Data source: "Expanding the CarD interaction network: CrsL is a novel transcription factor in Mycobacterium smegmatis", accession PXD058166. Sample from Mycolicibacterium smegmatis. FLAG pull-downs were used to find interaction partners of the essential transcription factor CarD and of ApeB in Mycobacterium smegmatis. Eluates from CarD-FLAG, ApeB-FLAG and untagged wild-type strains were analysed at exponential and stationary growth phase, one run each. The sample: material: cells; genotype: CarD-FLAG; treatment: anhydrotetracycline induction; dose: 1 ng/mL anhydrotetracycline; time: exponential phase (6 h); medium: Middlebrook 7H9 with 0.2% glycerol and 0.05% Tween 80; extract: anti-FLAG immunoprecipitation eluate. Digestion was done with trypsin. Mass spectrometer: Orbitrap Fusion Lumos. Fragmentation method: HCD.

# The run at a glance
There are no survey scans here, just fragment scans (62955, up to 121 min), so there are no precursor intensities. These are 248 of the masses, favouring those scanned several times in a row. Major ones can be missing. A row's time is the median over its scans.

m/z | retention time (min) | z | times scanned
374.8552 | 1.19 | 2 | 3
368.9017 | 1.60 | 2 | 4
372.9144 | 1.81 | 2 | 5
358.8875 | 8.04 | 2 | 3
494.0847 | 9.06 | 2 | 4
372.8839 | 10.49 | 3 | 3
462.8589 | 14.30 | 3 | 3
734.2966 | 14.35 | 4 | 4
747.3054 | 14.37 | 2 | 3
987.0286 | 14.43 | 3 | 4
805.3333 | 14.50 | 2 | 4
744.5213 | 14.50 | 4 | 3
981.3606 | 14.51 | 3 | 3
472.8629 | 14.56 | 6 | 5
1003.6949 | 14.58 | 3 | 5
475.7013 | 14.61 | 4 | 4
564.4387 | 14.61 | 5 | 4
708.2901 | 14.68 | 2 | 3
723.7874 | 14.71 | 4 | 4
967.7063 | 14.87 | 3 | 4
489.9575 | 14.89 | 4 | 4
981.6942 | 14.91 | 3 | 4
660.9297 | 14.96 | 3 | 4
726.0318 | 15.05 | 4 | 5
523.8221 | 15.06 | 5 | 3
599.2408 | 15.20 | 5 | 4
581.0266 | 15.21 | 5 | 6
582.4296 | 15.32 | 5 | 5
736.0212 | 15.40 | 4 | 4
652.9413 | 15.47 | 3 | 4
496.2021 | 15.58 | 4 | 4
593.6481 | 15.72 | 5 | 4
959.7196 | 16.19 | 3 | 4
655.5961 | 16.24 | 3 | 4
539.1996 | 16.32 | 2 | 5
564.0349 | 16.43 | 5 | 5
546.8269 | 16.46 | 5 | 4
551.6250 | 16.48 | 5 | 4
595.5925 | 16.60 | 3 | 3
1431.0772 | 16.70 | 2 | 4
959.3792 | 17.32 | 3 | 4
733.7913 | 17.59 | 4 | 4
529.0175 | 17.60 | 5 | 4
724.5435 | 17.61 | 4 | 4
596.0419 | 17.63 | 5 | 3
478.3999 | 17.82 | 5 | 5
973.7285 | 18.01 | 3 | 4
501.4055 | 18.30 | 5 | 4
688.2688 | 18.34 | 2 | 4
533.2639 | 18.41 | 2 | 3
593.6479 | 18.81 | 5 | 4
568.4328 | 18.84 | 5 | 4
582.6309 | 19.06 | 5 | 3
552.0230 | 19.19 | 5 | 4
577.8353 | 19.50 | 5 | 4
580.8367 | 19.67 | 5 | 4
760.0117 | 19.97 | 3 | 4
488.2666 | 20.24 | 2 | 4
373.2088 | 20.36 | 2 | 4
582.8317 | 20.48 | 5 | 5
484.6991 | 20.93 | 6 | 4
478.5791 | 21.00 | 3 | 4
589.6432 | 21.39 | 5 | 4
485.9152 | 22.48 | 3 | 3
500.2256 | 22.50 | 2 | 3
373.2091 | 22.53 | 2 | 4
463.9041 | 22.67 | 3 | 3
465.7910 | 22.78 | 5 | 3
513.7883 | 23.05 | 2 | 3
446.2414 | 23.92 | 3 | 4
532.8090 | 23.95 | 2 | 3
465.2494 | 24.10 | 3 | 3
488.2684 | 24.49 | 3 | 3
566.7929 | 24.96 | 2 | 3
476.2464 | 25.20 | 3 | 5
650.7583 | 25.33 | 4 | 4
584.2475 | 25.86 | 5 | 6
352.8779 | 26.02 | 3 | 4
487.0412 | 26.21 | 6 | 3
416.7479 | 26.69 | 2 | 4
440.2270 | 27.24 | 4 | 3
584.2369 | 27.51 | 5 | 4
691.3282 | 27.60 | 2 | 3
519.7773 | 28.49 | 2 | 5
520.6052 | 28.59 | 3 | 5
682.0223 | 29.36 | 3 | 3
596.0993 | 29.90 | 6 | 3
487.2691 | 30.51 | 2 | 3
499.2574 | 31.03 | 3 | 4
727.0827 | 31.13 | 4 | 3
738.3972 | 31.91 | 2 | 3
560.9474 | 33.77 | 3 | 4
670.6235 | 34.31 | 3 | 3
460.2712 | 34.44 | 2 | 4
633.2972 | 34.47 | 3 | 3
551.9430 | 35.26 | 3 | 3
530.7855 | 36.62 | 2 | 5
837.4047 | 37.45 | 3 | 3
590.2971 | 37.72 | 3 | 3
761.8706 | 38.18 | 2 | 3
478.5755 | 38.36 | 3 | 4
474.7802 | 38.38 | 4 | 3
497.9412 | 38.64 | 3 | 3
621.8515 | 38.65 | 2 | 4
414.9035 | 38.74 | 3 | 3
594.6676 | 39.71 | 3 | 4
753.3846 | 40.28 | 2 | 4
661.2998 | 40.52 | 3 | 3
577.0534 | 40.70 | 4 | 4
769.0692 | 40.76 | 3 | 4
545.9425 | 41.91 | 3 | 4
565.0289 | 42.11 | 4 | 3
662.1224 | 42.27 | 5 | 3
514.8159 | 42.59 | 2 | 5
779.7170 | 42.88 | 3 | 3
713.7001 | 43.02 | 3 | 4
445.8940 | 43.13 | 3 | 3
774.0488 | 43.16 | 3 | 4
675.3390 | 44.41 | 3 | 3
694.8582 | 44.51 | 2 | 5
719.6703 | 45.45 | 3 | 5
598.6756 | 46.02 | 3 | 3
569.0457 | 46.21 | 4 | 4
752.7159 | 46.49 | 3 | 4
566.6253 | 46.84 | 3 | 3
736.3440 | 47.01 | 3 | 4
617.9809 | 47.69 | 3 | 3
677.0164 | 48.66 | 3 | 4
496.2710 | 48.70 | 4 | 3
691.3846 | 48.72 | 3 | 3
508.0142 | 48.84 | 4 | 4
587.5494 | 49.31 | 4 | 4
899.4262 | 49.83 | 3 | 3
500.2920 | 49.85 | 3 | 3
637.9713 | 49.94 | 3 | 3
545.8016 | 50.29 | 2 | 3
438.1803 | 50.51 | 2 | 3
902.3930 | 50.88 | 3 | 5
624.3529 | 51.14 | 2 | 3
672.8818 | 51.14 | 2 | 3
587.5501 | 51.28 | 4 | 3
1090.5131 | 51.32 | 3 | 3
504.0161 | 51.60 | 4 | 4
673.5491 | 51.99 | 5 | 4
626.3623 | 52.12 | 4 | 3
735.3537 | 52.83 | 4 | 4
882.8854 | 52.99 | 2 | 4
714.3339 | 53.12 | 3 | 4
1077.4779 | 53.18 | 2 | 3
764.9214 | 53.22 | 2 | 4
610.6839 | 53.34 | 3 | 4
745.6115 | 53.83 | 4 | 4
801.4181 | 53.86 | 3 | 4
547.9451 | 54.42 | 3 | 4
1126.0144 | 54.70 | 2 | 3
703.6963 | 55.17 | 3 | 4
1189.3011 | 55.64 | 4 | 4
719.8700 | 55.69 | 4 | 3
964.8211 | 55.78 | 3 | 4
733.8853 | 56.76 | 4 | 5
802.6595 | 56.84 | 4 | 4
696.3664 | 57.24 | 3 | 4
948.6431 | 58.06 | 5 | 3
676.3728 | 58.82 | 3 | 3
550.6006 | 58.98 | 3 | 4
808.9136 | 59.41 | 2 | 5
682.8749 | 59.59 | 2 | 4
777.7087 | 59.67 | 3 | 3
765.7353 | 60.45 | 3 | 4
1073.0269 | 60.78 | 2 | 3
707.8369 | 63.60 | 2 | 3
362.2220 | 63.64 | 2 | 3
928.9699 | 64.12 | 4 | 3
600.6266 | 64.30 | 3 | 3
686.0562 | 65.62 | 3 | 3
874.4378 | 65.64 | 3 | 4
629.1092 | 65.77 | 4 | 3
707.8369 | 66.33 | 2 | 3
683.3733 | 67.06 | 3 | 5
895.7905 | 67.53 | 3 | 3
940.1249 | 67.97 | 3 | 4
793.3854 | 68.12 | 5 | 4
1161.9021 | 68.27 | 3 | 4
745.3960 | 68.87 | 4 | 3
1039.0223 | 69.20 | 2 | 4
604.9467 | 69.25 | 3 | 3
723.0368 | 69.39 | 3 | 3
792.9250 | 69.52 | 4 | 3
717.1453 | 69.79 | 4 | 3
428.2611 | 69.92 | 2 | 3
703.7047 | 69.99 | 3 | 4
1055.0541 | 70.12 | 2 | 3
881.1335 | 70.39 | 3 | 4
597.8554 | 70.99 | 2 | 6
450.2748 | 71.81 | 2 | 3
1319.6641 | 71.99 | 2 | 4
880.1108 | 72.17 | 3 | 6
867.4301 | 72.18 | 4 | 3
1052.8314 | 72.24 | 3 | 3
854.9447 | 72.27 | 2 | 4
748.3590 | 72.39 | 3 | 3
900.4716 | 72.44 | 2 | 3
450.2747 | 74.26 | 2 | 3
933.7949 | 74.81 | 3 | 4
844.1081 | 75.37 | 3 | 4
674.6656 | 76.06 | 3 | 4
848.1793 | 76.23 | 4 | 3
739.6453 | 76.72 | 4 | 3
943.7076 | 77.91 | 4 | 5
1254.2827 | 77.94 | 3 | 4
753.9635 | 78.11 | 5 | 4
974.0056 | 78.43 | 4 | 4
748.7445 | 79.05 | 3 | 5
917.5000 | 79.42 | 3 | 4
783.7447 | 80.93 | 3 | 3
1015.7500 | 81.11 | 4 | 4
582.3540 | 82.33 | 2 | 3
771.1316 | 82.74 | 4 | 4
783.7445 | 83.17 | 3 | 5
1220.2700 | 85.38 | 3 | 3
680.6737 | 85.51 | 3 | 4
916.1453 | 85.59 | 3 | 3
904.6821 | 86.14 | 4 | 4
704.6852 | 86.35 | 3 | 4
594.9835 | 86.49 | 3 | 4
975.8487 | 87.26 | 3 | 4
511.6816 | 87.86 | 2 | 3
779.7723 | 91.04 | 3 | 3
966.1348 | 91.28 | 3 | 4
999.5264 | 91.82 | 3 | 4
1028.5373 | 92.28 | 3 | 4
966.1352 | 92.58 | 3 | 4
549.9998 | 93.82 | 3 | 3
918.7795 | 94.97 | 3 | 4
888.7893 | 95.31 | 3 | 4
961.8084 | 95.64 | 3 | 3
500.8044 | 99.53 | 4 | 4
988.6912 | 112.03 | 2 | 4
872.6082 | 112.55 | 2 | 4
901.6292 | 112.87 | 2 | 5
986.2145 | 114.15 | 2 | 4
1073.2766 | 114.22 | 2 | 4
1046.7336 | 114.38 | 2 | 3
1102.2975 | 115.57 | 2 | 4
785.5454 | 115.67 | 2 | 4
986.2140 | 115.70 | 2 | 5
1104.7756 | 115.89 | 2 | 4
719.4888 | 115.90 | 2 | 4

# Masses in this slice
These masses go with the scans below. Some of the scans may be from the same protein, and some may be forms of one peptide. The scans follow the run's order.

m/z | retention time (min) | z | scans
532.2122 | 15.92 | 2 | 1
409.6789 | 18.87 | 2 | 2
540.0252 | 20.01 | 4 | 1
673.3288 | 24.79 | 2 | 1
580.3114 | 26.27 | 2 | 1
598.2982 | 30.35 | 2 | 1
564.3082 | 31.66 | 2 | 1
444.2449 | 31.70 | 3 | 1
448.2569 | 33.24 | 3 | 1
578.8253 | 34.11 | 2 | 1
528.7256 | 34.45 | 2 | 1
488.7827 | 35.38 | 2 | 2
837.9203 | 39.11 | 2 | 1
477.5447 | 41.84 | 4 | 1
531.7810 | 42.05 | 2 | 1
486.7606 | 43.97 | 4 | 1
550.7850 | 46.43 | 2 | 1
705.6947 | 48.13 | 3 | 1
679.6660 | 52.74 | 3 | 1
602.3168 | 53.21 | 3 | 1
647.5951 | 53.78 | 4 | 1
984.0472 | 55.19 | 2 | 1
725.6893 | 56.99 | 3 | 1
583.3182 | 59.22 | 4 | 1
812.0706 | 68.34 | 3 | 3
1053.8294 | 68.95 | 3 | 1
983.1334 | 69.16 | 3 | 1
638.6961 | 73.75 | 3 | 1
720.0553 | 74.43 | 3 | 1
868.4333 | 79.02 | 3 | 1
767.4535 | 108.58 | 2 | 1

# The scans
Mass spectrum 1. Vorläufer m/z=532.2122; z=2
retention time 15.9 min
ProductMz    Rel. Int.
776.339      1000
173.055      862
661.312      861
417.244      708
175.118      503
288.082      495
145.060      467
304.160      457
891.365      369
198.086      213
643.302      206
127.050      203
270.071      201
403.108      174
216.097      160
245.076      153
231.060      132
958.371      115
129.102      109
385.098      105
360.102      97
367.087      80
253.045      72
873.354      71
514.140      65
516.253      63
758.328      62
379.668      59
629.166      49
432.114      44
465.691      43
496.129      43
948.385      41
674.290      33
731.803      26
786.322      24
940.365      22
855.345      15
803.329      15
Sequence: DGDDEDLER - secure, 99%
Annotation:
| m/z | ion |
|---|---|
| 175.12 | y1 |
| 304.16 | y2 |
| 417.24 | y3 |
| 661.31 | y5 |
| 776.34 | y6 |
| 891.37 | y7 |
| 948.39 | y8 |
| 173.06 | b2 |
| 288.08 | b3 |
| 403.11 | b4 |
| 643.30 | y5-H2O |
| 758.33 | y6-H2O |
| 379.67 | y6-H2O++ |
| 873.35 | y7-H2O |
| 465.69 | y8-H2O++ |
| 270.07 | b3-H2O |
| 385.10 | b4-H2O |
| 514.14 | b5-H2O |
| 629.17 | b6-H2O |
| 145.06 | a2 |
| 231.06 | internal-DD |
| 245.08 | internal-DE |
| 360.10 | internal-DDE |

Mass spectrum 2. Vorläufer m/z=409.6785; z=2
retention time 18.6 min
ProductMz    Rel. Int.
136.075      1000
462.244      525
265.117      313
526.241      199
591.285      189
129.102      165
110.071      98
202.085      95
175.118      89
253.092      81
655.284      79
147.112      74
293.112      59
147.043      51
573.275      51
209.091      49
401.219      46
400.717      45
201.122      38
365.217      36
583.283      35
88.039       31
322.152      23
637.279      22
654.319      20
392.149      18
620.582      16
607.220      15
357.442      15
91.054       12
Sequence: no peptide assigned

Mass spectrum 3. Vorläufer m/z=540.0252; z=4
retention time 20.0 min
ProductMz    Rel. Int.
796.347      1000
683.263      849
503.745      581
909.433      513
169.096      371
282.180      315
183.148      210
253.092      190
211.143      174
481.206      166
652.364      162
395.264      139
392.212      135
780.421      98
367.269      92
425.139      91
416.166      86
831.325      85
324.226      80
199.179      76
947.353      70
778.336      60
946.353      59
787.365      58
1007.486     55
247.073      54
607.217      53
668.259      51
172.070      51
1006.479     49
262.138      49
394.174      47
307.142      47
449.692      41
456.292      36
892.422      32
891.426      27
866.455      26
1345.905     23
Sequence: no reliable match
Part of the spectrum fits: APILSDSSC[+57.0215]K (2+), giving b2 169.10, b3 282.18, y2 307.14, y3 394.17, b4 395.26, y4 481.21, y6 683.26, y7 796.35, y8 909.43

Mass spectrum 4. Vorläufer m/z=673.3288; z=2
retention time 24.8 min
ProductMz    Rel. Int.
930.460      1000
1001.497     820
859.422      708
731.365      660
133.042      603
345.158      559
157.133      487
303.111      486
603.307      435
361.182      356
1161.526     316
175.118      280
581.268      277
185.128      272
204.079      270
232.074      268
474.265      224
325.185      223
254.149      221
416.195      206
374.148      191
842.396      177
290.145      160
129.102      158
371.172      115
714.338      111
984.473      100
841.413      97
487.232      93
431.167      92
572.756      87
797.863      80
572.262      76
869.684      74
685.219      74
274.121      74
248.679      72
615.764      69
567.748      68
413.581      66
Sequence: ALC[+57.0215]AAQQELADR - secure, 99%
Annotation:
| m/z | ion |
|---|---|
| 175.12 | y1 |
| 290.15 | y2 |
| 361.18 | y3 |
| 474.27 | y4 |
| 603.31 | y5 |
| 731.37 | y6 |
| 859.42 | y7 |
| 930.46 | y8 |
| 1001.50 | y9 |
| 1161.53 | y10 |
| 581.27 | y10++ |
| 185.13 | b2 |
| 345.16 | b3 |
| 416.20 | b4 |
| 487.23 | b5 |
| 714.34 | y6-NH3 |
| 841.41 | y7-H2O |
| 842.40 | y7-NH3 |
| 984.47 | y9-NH3 |
| 572.26 | y10-H2O++ |
| 572.76 | y10-NH3++ |
| 157.13 | a2 |
| 204.08 | internal-C[+57.0215]A-CO |
| 232.07 | internal-C[+57.0215]A |
| 274.12 | internal-LC[+57.0215] |
| 303.11 | internal-C[+57.0215]AA |
| 431.17 | internal-C[+57.0215]AAQ |
| 133.04 | immonium C(cam) |

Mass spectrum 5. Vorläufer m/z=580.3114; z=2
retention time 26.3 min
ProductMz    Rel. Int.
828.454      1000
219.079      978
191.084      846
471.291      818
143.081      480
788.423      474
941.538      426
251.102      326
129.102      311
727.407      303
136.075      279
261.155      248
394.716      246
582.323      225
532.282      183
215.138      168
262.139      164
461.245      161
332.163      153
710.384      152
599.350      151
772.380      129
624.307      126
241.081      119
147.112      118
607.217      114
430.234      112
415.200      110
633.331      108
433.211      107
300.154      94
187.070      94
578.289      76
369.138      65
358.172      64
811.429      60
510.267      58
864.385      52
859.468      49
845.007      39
Sequence: MSITVDGAPIR - probable, 90%
Annotation:
| m/z | ion |
|---|---|
| 727.41 | y7 |
| 828.45 | y8 |
| 941.54 | y9 |
| 219.08 | b2 |
| 332.16 | b3 |
| 433.21 | b4 |
| 532.28 | b5 |
| 710.38 | y7-NH3 |
| 811.43 | y8-NH3 |
| 415.20 | b4-H2O |
| 191.08 | a2 |
| 215.14 | internal-IT |

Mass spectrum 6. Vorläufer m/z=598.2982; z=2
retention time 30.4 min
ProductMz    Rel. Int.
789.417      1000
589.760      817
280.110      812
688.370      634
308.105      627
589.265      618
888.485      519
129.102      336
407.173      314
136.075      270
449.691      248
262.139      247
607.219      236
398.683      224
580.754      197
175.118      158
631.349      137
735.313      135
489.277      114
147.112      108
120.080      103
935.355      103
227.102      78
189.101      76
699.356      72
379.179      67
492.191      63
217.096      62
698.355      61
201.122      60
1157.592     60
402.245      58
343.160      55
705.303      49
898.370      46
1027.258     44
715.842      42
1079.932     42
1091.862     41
Sequence: C[+57.0215]FVTGAASGIGR - secure, 99%
Annotation:
| m/z | ion |
|---|---|
| 175.12 | y1 |
| 402.25 | y4 |
| 489.28 | y5 |
| 631.35 | y7 |
| 688.37 | y8 |
| 789.42 | y9 |
| 888.49 | y10 |
| 308.11 | b2 |
| 407.17 | b3 |
| 280.11 | a2 |
| 379.18 | a3 |
| 201.12 | internal-VT |
| 120.08 | immonium F |

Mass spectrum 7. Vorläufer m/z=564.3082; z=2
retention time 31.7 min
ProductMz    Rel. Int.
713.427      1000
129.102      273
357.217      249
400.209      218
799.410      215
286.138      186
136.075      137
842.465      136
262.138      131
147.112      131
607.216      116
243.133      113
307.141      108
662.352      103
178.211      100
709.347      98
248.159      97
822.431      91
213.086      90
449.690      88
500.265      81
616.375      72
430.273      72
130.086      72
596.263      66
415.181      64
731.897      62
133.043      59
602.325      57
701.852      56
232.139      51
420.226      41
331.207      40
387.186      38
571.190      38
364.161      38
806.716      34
Sequence: GDIEPSVVVGR - secure, 99%
Annotation:
| m/z | ion |
|---|---|
| 232.14 | y2 |
| 331.21 | y3 |
| 430.27 | y4 |
| 616.38 | y6 |
| 713.43 | y7 |
| 357.22 | y7++ |
| 842.47 | y8 |
| 286.14 | b3 |
| 415.18 | b4 |
| 387.19 | a4 |
| 243.13 | internal-IE |

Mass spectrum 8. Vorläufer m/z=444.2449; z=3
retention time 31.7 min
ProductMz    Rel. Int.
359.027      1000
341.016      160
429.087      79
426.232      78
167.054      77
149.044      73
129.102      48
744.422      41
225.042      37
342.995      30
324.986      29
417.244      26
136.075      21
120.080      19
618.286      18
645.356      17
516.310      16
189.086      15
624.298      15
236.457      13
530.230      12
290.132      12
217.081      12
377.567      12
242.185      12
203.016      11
Sequence: TDEIKVEVLER - probable, 90%
Annotation:
| m/z | ion |
|---|---|
| 417.24 | y3 |
| 516.31 | y4 |
| 645.36 | y5 |
| 744.42 | y6 |
| 217.08 | b2 |
| 189.09 | a2 |

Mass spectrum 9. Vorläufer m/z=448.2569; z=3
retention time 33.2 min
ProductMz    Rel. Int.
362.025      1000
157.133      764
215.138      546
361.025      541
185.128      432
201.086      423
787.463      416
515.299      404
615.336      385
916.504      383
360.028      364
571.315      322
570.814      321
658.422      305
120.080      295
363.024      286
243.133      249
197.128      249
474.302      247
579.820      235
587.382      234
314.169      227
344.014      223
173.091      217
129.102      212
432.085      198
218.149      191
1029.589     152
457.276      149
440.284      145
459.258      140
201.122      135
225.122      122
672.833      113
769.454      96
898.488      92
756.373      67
Sequence: LAELEEALQKAK - secure, 99%
Annotation:
| m/z | ion |
|---|---|
| 218.15 | y2 |
| 474.30 | y4 |
| 587.38 | y5 |
| 658.42 | y6 |
| 787.46 | y7 |
| 916.50 | y8 |
| 1029.59 | y9 |
| 515.30 | y9++ |
| 579.82 | y10++ |
| 615.34 | y11++ |
| 185.13 | b2 |
| 314.17 | b3 |
| 756.37 | b7 |
| 129.10 | y1-H2O |
| 201.12 | y2-NH3 |
| 457.28 | y4-NH3 |
| 769.45 | y7-H2O |
| 898.49 | y8-H2O |
| 570.81 | y10-H2O++ |
| 157.13 | a2 |
| 173.09 | internal-AE-CO |
| 201.09 | internal-AE |
| 215.14 | internal-EL-CO |
| 225.12 | internal-EL-H2O |
| 243.13 | internal-EL |
| 571.32 | y10-H2O++ 13C |

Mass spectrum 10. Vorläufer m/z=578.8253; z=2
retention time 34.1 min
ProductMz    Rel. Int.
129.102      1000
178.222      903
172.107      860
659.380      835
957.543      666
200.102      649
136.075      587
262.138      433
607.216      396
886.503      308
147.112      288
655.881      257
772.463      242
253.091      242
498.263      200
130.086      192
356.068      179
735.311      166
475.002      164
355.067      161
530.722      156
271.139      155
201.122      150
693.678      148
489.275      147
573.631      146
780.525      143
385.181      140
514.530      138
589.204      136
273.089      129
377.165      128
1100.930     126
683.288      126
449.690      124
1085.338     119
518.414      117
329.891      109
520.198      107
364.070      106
Sequence: [+57.0215]-AAANLGINLSR - favoured, 65%; other - outside chance, 35%
Annotation:
| m/z | ion |
|---|---|
| 489.28 | y4 |
| 659.38 | y6 |
| 772.46 | y7 |
| 886.50 | y8 |
| 957.54 | y9 |
| 200.10 | b2 |
| 271.14 | b3 |
| 385.18 | b4 |
| 498.26 | b5 |
| 172.11 | a2 |

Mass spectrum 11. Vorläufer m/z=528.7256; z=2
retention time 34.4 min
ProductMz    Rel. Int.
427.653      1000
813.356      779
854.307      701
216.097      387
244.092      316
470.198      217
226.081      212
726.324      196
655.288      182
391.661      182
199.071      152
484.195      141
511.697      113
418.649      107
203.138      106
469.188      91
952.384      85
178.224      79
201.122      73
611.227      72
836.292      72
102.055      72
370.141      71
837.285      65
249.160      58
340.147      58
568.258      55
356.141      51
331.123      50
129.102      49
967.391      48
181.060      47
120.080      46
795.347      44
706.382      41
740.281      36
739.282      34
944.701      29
Sequence: NESASVEDLA with a sodium ion in place of a proton (+21.982 Da); the site is not settled - probable, 90%
Annotation:
| m/z | ion |
|---|---|
| 203.14 | y2 |
| 340.15 | y3 |
| 469.19 | y4 |
| 568.26 | y5 |
| 655.29 | y6 |
| 726.32 | y7 |
| 813.36 | y8 |
| 244.09 | b2 |
| 331.12 | b3 |
| 854.31 | b8 |
| 967.39 | b9 |
| 795.35 | y8-H2O |
| 226.08 | b2-H2O |
| 836.29 | b8-H2O |
| 837.29 | b8-NH3 |
| 216.10 | a2 |
| 102.06 | immonium E |

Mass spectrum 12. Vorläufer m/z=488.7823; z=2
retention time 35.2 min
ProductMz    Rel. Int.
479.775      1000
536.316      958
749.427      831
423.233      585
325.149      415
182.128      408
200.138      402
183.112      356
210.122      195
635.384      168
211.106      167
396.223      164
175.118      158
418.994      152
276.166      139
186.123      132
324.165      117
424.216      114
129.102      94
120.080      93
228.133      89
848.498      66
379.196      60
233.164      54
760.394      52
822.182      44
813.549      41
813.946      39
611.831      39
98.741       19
Sequence: QVNVLFTR - secure, 99%
Annotation:
| m/z | ion |
|---|---|
| 175.12 | y1 |
| 276.17 | y2 |
| 423.23 | y3 |
| 536.32 | y4 |
| 635.38 | y5 |
| 749.43 | y6 |
| 848.50 | y7 |
| 228.13 | b2 |
| 210.12 | b2-H2O |
| 211.11 | b2-NH3 |
| 324.17 | b3-H2O |
| 325.15 | b3-NH3 |
| 424.22 | b4-NH3 |
| 200.14 | a2 |
| 479.78 | precursor-H2O++ |
| 120.08 | immonium F |

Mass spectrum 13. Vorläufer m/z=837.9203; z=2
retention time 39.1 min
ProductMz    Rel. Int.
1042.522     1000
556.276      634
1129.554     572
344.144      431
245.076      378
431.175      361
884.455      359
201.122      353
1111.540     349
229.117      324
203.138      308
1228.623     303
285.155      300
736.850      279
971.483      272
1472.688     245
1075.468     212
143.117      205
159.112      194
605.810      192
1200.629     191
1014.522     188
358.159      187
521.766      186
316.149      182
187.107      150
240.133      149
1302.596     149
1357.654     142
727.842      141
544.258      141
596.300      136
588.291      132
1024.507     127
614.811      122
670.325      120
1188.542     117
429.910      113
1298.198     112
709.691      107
Sequence: GINLSRNESASVEDLA - secure, 99%
Annotation:
| m/z | ion |
|---|---|
| 203.14 | y2 |
| 285.16 | b3 |
| 884.46 | b8 |
| 971.48 | b9 |
| 1042.52 | b10 |
| 521.77 | b10++ |
| 1129.55 | b11 |
| 1228.62 | b12 |
| 614.81 | b12++ |
| 1357.65 | b13 |
| 1472.69 | b14 |
| 736.85 | b14++ |
| 1024.51 | b10-H2O |
| 1111.54 | b11-H2O |
| 556.28 | b11-H2O++ |
| 605.81 | b12-H2O++ |
| 670.33 | b13-H2O++ |
| 727.84 | b14-H2O++ |
| 143.12 | a2 |
| 1014.52 | a10 |
| 1200.63 | a12 |
| 159.11 | internal-SV-CO |
| 187.11 | internal-SV |
| 201.12 | internal-LS |
| 229.12 | internal-VE |
| 245.08 | internal-ED |
| 316.15 | internal-SVE |
| 344.14 | internal-VED |
| 358.16 | internal-EDL |
| 431.18 | internal-SVED |

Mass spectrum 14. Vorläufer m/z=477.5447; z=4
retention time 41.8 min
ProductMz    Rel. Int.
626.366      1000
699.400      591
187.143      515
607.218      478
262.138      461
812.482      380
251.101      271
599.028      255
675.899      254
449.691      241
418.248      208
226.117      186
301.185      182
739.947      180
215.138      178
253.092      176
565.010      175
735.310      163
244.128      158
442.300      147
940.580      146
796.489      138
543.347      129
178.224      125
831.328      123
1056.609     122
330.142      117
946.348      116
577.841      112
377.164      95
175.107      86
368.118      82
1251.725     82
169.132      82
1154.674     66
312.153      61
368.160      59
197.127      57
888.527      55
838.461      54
Sequence: ITTIKVPVDKIGEVIGPK - secure, 99%
Annotation:
| m/z | ion |
|---|---|
| 301.19 | y3 |
| 699.40 | y7 |
| 812.48 | y8 |
| 940.58 | y9 |
| 1154.67 | y11 |
| 577.84 | y11++ |
| 1251.73 | y12 |
| 626.37 | y12++ |
| 675.90 | y13++ |
| 739.95 | y14++ |
| 796.49 | y15++ |
| 565.01 | y16+++ |
| 215.14 | b2 |
| 888.53 | y17-H2O++ |
| 197.13 | b2-H2O |
| 187.14 | a2 |
| 244.13 | internal-DK |
| 312.15 | internal-PVD |
| 442.30 | internal-TIKV |

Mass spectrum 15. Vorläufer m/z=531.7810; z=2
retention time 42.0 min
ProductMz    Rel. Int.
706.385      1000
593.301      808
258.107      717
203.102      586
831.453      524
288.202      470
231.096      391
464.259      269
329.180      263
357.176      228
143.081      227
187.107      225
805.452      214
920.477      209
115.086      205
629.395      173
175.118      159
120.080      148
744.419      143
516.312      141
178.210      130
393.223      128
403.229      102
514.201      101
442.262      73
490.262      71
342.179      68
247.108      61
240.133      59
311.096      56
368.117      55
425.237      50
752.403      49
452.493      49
Sequence: AADVIEAFAR - secure, 99%
Annotation:
| m/z | ion |
|---|---|
| 175.12 | y1 |
| 393.22 | y3 |
| 464.26 | y4 |
| 593.30 | y5 |
| 706.39 | y6 |
| 805.45 | y7 |
| 403.23 | y7++ |
| 920.48 | y8 |
| 143.08 | b2 |
| 258.11 | b3 |
| 357.18 | b4 |
| 115.09 | a2 |
| 329.18 | a4 |
| 120.08 | immonium F |

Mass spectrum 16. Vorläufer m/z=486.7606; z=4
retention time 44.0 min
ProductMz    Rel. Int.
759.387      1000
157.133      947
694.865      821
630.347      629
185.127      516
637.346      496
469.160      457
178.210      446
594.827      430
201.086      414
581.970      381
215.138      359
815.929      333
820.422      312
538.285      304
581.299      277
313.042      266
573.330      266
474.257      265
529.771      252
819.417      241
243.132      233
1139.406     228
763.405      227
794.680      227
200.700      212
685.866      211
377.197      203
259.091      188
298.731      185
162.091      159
Against scan 9, this peptide measures about 601.26 Da heavier. The peaks in common include scan 9's b2. Shifted by that mass, divided by the ion's charge: scan 9's y2 to 819.42 (y7 here), y9++ to 815.93 (y14++ here).
Sequence: LAELEEALQKAKQDMAR - secure, 99%
Annotation:
| m/z | ion |
|---|---|
| 377.20 | y3 |
| 819.42 | y7 |
| 474.26 | y8++ |
| 538.29 | y9++ |
| 594.83 | y10++ |
| 630.35 | y11++ |
| 694.87 | y12++ |
| 759.39 | y13++ |
| 815.93 | y14++ |
| 185.13 | b2 |
| 529.77 | y9-NH3++ |
| 685.87 | y12-H2O++ |
| 157.13 | a2 |
| 201.09 | internal-AE |
| 215.14 | internal-EL-CO |
| 243.13 | internal-EL |
| 259.09 | internal-EE |

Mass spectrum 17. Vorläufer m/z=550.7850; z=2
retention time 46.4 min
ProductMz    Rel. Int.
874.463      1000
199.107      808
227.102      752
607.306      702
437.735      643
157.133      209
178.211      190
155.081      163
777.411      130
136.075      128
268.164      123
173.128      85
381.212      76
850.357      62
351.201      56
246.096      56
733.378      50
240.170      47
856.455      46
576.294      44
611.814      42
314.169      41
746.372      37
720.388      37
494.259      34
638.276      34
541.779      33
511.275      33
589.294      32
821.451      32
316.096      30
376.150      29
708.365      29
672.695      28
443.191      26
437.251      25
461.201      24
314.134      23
Sequence: PEPGIPESFK - secure, 99%
Annotation:
| m/z | ion |
|---|---|
| 381.21 | y3 |
| 607.31 | y5 |
| 720.39 | y6 |
| 777.41 | y7 |
| 874.46 | y8 |
| 437.74 | y8++ |
| 227.10 | b2 |
| 494.26 | b5 |
| 589.29 | y5-H2O |
| 856.46 | y8-H2O |
| 199.11 | a2 |
| 541.78 | precursor-H2O++ |
| 155.08 | internal-PG |
| 268.16 | internal-PGI |
| 314.13 | internal-PES |
| 461.20 | internal-PESF |

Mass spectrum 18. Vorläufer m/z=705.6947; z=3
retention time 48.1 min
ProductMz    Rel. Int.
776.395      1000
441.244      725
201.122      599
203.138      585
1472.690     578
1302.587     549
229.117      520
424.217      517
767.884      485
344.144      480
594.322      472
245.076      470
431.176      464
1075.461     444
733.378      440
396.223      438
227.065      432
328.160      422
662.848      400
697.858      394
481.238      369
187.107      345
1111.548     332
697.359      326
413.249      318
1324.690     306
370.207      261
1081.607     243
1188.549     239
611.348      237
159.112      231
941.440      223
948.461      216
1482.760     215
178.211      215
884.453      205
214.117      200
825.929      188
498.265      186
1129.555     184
Against scan 13, this peptide measures about 440.24 Da heavier. Recurring here: that scan's y2. Shifted by that mass: that scan's b8 to 1324.69 (b13 here), b10 to 1482.76 (b15 here).
Sequence: AAANLGINLSRNESASVEDLA - probable, 90%
Annotation:
| m/z | ion |
|---|---|
| 203.14 | y2 |
| 214.12 | b3 |
| 328.16 | b4 |
| 441.24 | b5 |
| 498.27 | b6 |
| 611.35 | b7 |
| 1081.61 | b11 |
| 1324.69 | b13 |
| 662.85 | b13++ |
| 1482.76 | b15 |
| 424.22 | b5-NH3 |
| 481.24 | b6-NH3 |
| 594.32 | b7-NH3 |
| 697.36 | b14-H2O++ |
| 697.86 | b14-NH3++ |
| 776.40 | b16-H2O++ |
| 825.93 | b17-H2O++ |
| 948.46 | b19-NH3++ |
| 413.25 | a5 |
| 159.11 | internal-SV-CO |
| 187.11 | internal-SV |
| 201.12 | internal-LS |
| 227.07 | internal-ED-H2O |
| 229.12 | internal-VE |
| 245.08 | internal-ED |
| 344.14 | internal-VED |
| 370.21 | internal-AANL |
| 431.18 | internal-SVED |

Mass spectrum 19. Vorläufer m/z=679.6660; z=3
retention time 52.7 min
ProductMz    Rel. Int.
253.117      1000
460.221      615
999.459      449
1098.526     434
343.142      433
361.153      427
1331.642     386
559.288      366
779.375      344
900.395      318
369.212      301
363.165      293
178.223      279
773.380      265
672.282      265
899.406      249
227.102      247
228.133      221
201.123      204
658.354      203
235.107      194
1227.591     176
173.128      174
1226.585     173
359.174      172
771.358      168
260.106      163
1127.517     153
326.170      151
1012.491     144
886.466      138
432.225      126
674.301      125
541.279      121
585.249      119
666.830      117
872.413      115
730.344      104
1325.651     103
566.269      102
Sequence: VTC[+57.0215]VVVDISKDDPEVQFS - secure, 99%
Annotation:
| m/z | ion |
|---|---|
| 253.12 | y2 |
| 201.12 | b2 |
| 361.15 | b3 |
| 460.22 | b4 |
| 559.29 | b5 |
| 658.35 | b6 |
| 773.38 | b7 |
| 886.47 | b8 |
| 1331.64 | b12 |
| 779.38 | b14++ |
| 235.11 | y2-H2O |
| 363.17 | y3-H2O |
| 343.14 | b3-H2O |
| 541.28 | b5-H2O |
| 173.13 | a2 |
| 432.23 | a4 |
| 227.10 | internal-PE |
| 228.13 | internal-VQ |
| 260.11 | internal-C[+57.0215]V |
| 326.17 | internal-PEV |
| 359.17 | internal-C[+57.0215]VV |

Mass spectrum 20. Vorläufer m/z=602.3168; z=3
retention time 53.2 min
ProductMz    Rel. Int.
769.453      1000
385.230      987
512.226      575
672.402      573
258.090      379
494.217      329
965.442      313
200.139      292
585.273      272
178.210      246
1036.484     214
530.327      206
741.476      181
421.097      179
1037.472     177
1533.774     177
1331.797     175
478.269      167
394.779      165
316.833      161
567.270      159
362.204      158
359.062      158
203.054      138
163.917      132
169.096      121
Sequence: NIIHDWADAPAAEILR - probable, 90%
Annotation:
| m/z | ion |
|---|---|
| 530.33 | y4 |
| 672.40 | y6 |
| 769.45 | y7 |
| 385.23 | y7++ |
| 965.44 | b8 |
| 1036.48 | b9 |
| 567.27 | b10++ |
| 200.14 | a2 |
| 169.10 | internal-AP |

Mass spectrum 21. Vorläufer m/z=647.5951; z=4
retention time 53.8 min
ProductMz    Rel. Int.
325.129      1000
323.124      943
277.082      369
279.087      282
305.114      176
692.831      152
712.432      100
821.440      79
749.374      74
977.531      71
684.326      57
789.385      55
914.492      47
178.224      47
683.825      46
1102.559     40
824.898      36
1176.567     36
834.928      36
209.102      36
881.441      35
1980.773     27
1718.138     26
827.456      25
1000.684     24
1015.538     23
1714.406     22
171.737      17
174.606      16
Sequence: AHGSALFERGETQILGVTTLDMIK - uncertain, 60%; other - uncertain, 40%
Annotation:
| m/z | ion |
|---|---|
| 821.44 | y7 |
| 977.53 | y9 |
| 209.10 | b2 |
| 692.83 | b13++ |
| 749.37 | b14++ |
| 683.83 | b13-H2O++ |
| 684.33 | b13-H2O++ 13C |
Probably mixed in: TAPTVASVLSTSDPEVIVR (3+), giving y6 712.43, y7 827.46, y8 914.49, y9 1015.54

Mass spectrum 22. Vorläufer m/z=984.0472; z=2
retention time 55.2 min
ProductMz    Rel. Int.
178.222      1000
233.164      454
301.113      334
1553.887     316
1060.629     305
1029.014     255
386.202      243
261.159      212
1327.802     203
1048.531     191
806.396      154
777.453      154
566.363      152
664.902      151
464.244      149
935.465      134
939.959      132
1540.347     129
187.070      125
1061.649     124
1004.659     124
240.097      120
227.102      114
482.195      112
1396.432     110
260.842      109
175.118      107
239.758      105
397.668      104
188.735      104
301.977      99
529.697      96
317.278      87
Sequence: GENIPEPGIPESFKVLLK - probable, 90%
Annotation:
| m/z | ion |
|---|---|
| 1060.63 | y9 |
| 1327.80 | y12 |
| 1553.89 | y14 |
| 777.45 | y14++ |
| 187.07 | b2 |
| 301.11 | b3 |

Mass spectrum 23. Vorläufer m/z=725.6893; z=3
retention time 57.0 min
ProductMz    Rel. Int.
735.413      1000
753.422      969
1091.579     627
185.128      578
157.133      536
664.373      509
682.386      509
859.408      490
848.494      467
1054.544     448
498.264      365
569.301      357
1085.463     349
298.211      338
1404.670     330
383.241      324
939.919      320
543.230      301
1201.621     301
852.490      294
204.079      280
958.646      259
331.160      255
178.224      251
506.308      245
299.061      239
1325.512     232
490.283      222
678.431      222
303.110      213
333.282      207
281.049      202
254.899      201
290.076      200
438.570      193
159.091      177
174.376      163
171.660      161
Sequence: ALIC[+57.0215]AGWSDFSDVALADHVK - secure, 99%
Annotation:
| m/z | ion |
|---|---|
| 383.24 | y3 |
| 498.26 | y4 |
| 569.30 | y5 |
| 682.39 | y6 |
| 753.42 | y7 |
| 852.49 | y8 |
| 1054.54 | y10 |
| 1201.62 | y11 |
| 185.13 | b2 |
| 298.21 | b3 |
| 859.41 | b8 |
| 664.37 | y6-H2O |
| 735.41 | y7-H2O |
| 157.13 | a2 |
| 159.09 | immonium W |

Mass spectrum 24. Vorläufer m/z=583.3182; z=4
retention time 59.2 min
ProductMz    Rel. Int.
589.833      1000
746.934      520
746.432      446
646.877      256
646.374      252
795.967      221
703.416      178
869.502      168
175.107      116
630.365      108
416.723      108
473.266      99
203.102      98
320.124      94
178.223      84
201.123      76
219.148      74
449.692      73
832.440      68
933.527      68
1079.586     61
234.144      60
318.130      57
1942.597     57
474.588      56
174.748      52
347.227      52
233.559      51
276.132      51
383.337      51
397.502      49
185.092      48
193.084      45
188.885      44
Sequence: TTDFGAFVSLLPGRDGLVHISK - probable, 90%
Annotation:
| m/z | ion |
|---|---|
| 234.14 | y2 |
| 347.23 | y3 |
| 589.83 | y11++ |
| 646.37 | y12++ |
| 746.43 | y14++ |
| 795.97 | y15++ |
| 869.50 | y16++ |
| 933.53 | y18++ |
| 203.10 | b2 |
| 318.13 | b3 |
| 185.09 | b2-H2O |
| 175.11 | a2 |
| 201.12 | internal-SL |
| 276.13 | internal-FGA |
| 320.12 | internal-DFG |
| 646.88 | y12++ 13C |
| 746.93 | y14++ 13C |

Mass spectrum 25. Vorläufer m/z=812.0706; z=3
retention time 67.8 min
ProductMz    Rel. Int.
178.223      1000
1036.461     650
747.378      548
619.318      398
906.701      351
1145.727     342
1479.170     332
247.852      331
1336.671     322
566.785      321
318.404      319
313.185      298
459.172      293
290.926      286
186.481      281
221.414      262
Sequence: ELQSLC[+57.0215]LNVEVLSSDGAAIEMR - uncertain, 60%; other - uncertain, 40%
Annotation:
| m/z | ion |
|---|---|
| 619.32 | y5 |
| 747.38 | y7 |
| 1036.46 | y10 |
| 313.19 | internal-GAAI |

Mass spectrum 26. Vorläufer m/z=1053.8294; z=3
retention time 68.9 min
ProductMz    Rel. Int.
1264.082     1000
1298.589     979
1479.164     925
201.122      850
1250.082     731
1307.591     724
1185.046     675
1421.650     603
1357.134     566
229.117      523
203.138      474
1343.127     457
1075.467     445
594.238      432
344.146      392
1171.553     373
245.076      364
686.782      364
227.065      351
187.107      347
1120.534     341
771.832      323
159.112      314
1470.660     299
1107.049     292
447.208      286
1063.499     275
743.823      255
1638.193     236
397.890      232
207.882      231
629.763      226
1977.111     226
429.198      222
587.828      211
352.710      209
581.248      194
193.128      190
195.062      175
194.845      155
Relative to scan 13, this peptide measures about 1484.64 Da heavier. The peaks in common include scan 13's y2. Moved by the same mass, divided by the ion's charge: that scan's b10++ to 1264.08 (b24++ here), b12++ to 1357.13 (b26++ here), b14++ to 1479.16 (b28++ here).
Sequence: DGDDEDLERAAANLGINLSRNESASVEDLA - probable, 90%
Annotation:
| m/z | ion |
|---|---|
| 203.14 | y2 |
| 447.21 | y4 |
| 594.24 | b11++ |
| 629.76 | b12++ |
| 686.78 | b13++ |
| 771.83 | b15++ |
| 1063.50 | b20++ |
| 1120.53 | b21++ |
| 1185.05 | b22++ |
| 1264.08 | b24++ |
| 1307.59 | b25++ |
| 1357.13 | b26++ |
| 1421.65 | b27++ |
| 1479.16 | b28++ |
| 429.20 | y4-H2O |
| 1298.59 | b25-H2O++ |
| 1470.66 | b28-NH3++ |
| 159.11 | internal-SV-CO |
| 187.11 | internal-SV |
| 201.12 | internal-LS |
| 227.07 | internal-DE-H2O |
| 229.12 | internal-DL |
| 245.08 | internal-DE |
| 344.15 | internal-VED |

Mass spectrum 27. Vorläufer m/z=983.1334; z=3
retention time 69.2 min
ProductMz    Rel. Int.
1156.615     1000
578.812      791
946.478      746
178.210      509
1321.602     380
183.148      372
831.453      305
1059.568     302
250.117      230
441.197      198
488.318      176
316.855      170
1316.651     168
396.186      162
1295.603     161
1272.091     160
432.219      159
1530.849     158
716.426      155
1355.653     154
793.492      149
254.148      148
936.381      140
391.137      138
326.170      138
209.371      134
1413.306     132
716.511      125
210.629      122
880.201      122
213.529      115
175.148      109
Sequence: no peptide assigned

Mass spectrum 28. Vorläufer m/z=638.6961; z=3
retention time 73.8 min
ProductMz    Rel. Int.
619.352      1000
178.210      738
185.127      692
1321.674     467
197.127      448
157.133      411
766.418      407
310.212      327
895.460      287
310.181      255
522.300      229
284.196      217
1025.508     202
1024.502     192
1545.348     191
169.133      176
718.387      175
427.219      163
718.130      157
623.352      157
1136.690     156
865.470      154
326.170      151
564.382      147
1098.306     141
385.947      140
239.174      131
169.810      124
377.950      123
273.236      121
Sequence: ALVPVLPSIEEFPYAIR - secure, 99%
Annotation:
| m/z | ion |
|---|---|
| 522.30 | y4 |
| 619.35 | y5 |
| 310.18 | y5++ |
| 766.42 | y6 |
| 895.46 | y7 |
| 1024.50 | y8 |
| 1321.67 | y11 |
| 865.47 | y15++ |
| 185.13 | b2 |
| 284.20 | b3 |
| 157.13 | a2 |
| 169.13 | internal-VP-CO |
| 197.13 | internal-VP |
| 310.21 | internal-LVP |
| 427.22 | internal-PSIE |
| 1025.51 | y8 13C |

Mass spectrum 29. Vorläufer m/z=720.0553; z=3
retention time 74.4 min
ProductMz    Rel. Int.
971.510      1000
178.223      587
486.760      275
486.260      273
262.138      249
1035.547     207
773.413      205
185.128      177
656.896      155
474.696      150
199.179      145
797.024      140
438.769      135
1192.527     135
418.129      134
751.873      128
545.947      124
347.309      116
Sequence: IALIDGTWVAFPTVEQLER - uncertain, 60%; other - uncertain, 40%
Annotation:
| m/z | ion |
|---|---|
| 773.41 | y6 |
| 971.51 | y8 |
| 486.26 | y8++ |
| 185.13 | b2 |
| 486.76 | y8++ 13C |

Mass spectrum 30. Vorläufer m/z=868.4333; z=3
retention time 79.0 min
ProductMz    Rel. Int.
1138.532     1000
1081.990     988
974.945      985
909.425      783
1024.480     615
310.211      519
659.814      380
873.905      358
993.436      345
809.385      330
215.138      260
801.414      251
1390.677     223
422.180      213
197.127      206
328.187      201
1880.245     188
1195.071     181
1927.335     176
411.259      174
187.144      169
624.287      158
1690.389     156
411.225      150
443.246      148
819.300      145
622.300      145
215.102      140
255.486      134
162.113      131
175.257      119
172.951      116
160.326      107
Sequence: LTILDVMAEAIDRPDEMSPYAPR - probable, 90%
Annotation:
| m/z | ion |
|---|---|
| 659.81 | y11++ |
| 809.39 | y14++ |
| 873.91 | y15++ |
| 909.43 | y16++ |
| 974.95 | y17++ |
| 1024.48 | y18++ |
| 1081.99 | y19++ |
| 1138.53 | y20++ |
| 1195.07 | y21++ |
| 215.14 | b2 |
| 197.13 | b2-H2O |
| 310.21 | b3-H2O |
| 187.14 | a2 |
| 215.10 | internal-DV |
| 328.19 | internal-LDV |
| 443.25 | internal-TILD |

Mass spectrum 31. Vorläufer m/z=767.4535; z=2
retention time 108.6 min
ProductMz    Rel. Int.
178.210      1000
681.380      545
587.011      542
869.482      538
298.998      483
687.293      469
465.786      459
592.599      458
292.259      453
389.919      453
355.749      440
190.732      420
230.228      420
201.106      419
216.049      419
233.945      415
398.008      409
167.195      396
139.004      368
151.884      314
Sequence: no reliable match

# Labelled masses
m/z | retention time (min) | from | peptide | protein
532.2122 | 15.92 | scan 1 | DGDDEDLER | rpoB
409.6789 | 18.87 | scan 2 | unlabelled | -
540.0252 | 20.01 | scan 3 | unlabelled | -
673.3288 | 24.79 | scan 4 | ALC[+57.0215]AAQQELADR | pnp
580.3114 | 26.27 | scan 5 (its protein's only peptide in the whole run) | MSITVDGAPIR | ABC-type cobalt transport system (A0R6Z4) (rests on one peptide)
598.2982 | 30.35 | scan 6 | C[+57.0215]FVTGAASGIGR | Short chain dehydrogenase (A0QR74)
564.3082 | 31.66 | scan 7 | GDIEPSVVVGR | gtf1
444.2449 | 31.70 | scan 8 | TDEIKVEVLER | pnp
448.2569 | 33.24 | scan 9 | LAELEEALQKAK | KRT5 of Homo sapiens (or a close relative), a contaminant
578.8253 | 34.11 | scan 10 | [+57.0215]-AAANLGINLSR (uncertain) | rpoB, if the peptide is right
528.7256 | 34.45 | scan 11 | NESASVEDLA and a sodium ion in place of a proton (+21.982 Da), position not fixed by the fragments | rpoB
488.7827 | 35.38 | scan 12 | QVNVLFTR | Short chain dehydrogenase (A0QR74)
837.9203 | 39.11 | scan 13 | GINLSRNESASVEDLA | rpoB
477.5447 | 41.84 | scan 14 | ITTIKVPVDKIGEVIGPK | pnp
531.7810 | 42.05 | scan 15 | AADVIEAFAR | gtf1
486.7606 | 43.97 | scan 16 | LAELEEALQKAKQDMAR | KRT5 of Homo sapiens (or a close relative), a contaminant
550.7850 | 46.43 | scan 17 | PEPGIPESFK | rpoB
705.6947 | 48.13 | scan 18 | AAANLGINLSRNESASVEDLA | rpoB
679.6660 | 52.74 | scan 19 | VTC[+57.0215]VVVDISKDDPEVQFS | -
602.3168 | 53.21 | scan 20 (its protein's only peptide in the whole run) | NIIHDWADAPAAEILR | Hydroxyneurosporene-O-methyltransferase (I7G1N9) (rests on one peptide)
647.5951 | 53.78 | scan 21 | AHGSALFERGETQILGVTTLDMIK (uncertain) | pnp, if the peptide is right
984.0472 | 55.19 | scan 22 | GENIPEPGIPESFKVLLK | rpoB
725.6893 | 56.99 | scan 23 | ALIC[+57.0215]AGWSDFSDVALADHVK | gtf1
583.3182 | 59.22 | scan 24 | TTDFGAFVSLLPGRDGLVHISK | pnp
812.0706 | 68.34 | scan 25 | ELQSLC[+57.0215]LNVEVLSSDGAAIEMR (uncertain) | rpoB, if the peptide is right
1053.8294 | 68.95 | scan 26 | DGDDEDLERAAANLGINLSRNESASVEDLA | rpoB
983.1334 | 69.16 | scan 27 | unlabelled | -
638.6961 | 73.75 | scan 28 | ALVPVLPSIEEFPYAIR | pnp
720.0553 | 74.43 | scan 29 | IALIDGTWVAFPTVEQLER (uncertain) | pnp, if the peptide is right
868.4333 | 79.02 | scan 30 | LTILDVMAEAIDRPDEMSPYAPR | pnp
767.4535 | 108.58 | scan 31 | unlabelled | -

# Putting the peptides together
- Scans 1, 11, 13, 17, 18, 22 and 26: 7 peptides of DNA-directed RNA polymerase subunit beta (rpoB, P60281). These scans cover residues 1100-1117 and 1140-1169 of its 1169 residues. Scans 10 and 25 may belong here too.
- Scans 4, 8, 14, 24, 28 and 30: 6 peptides of Polyribonucleotide nucleotidyltransferase (pnp, A0QVQ5). These scans cover residues 246-257, 303-313, 442-458, 571-611 and 673-694 of its 763 residues. Scans 21 and 29 may belong here too.
- Scans 6 and 12: 2 peptides of Short chain dehydrogenase (MSMEG_1011, A0QR74). These scans cover residues 12-23 and 271-278 of its 287 residues.
- Scans 7, 15 and 23: 3 peptides of Glycosyl transferase (gtf1, A0QPG4). These scans cover residues 12-22, 285-304 and 408-417 of its 422 residues.
- Scans 9 and 16: 2 peptides of Keratin, type II cytoskeletal 5 (KRT5, P13647, Homo sapiens), a common contaminant. These scans cover residues 432-448 of its 590 residues.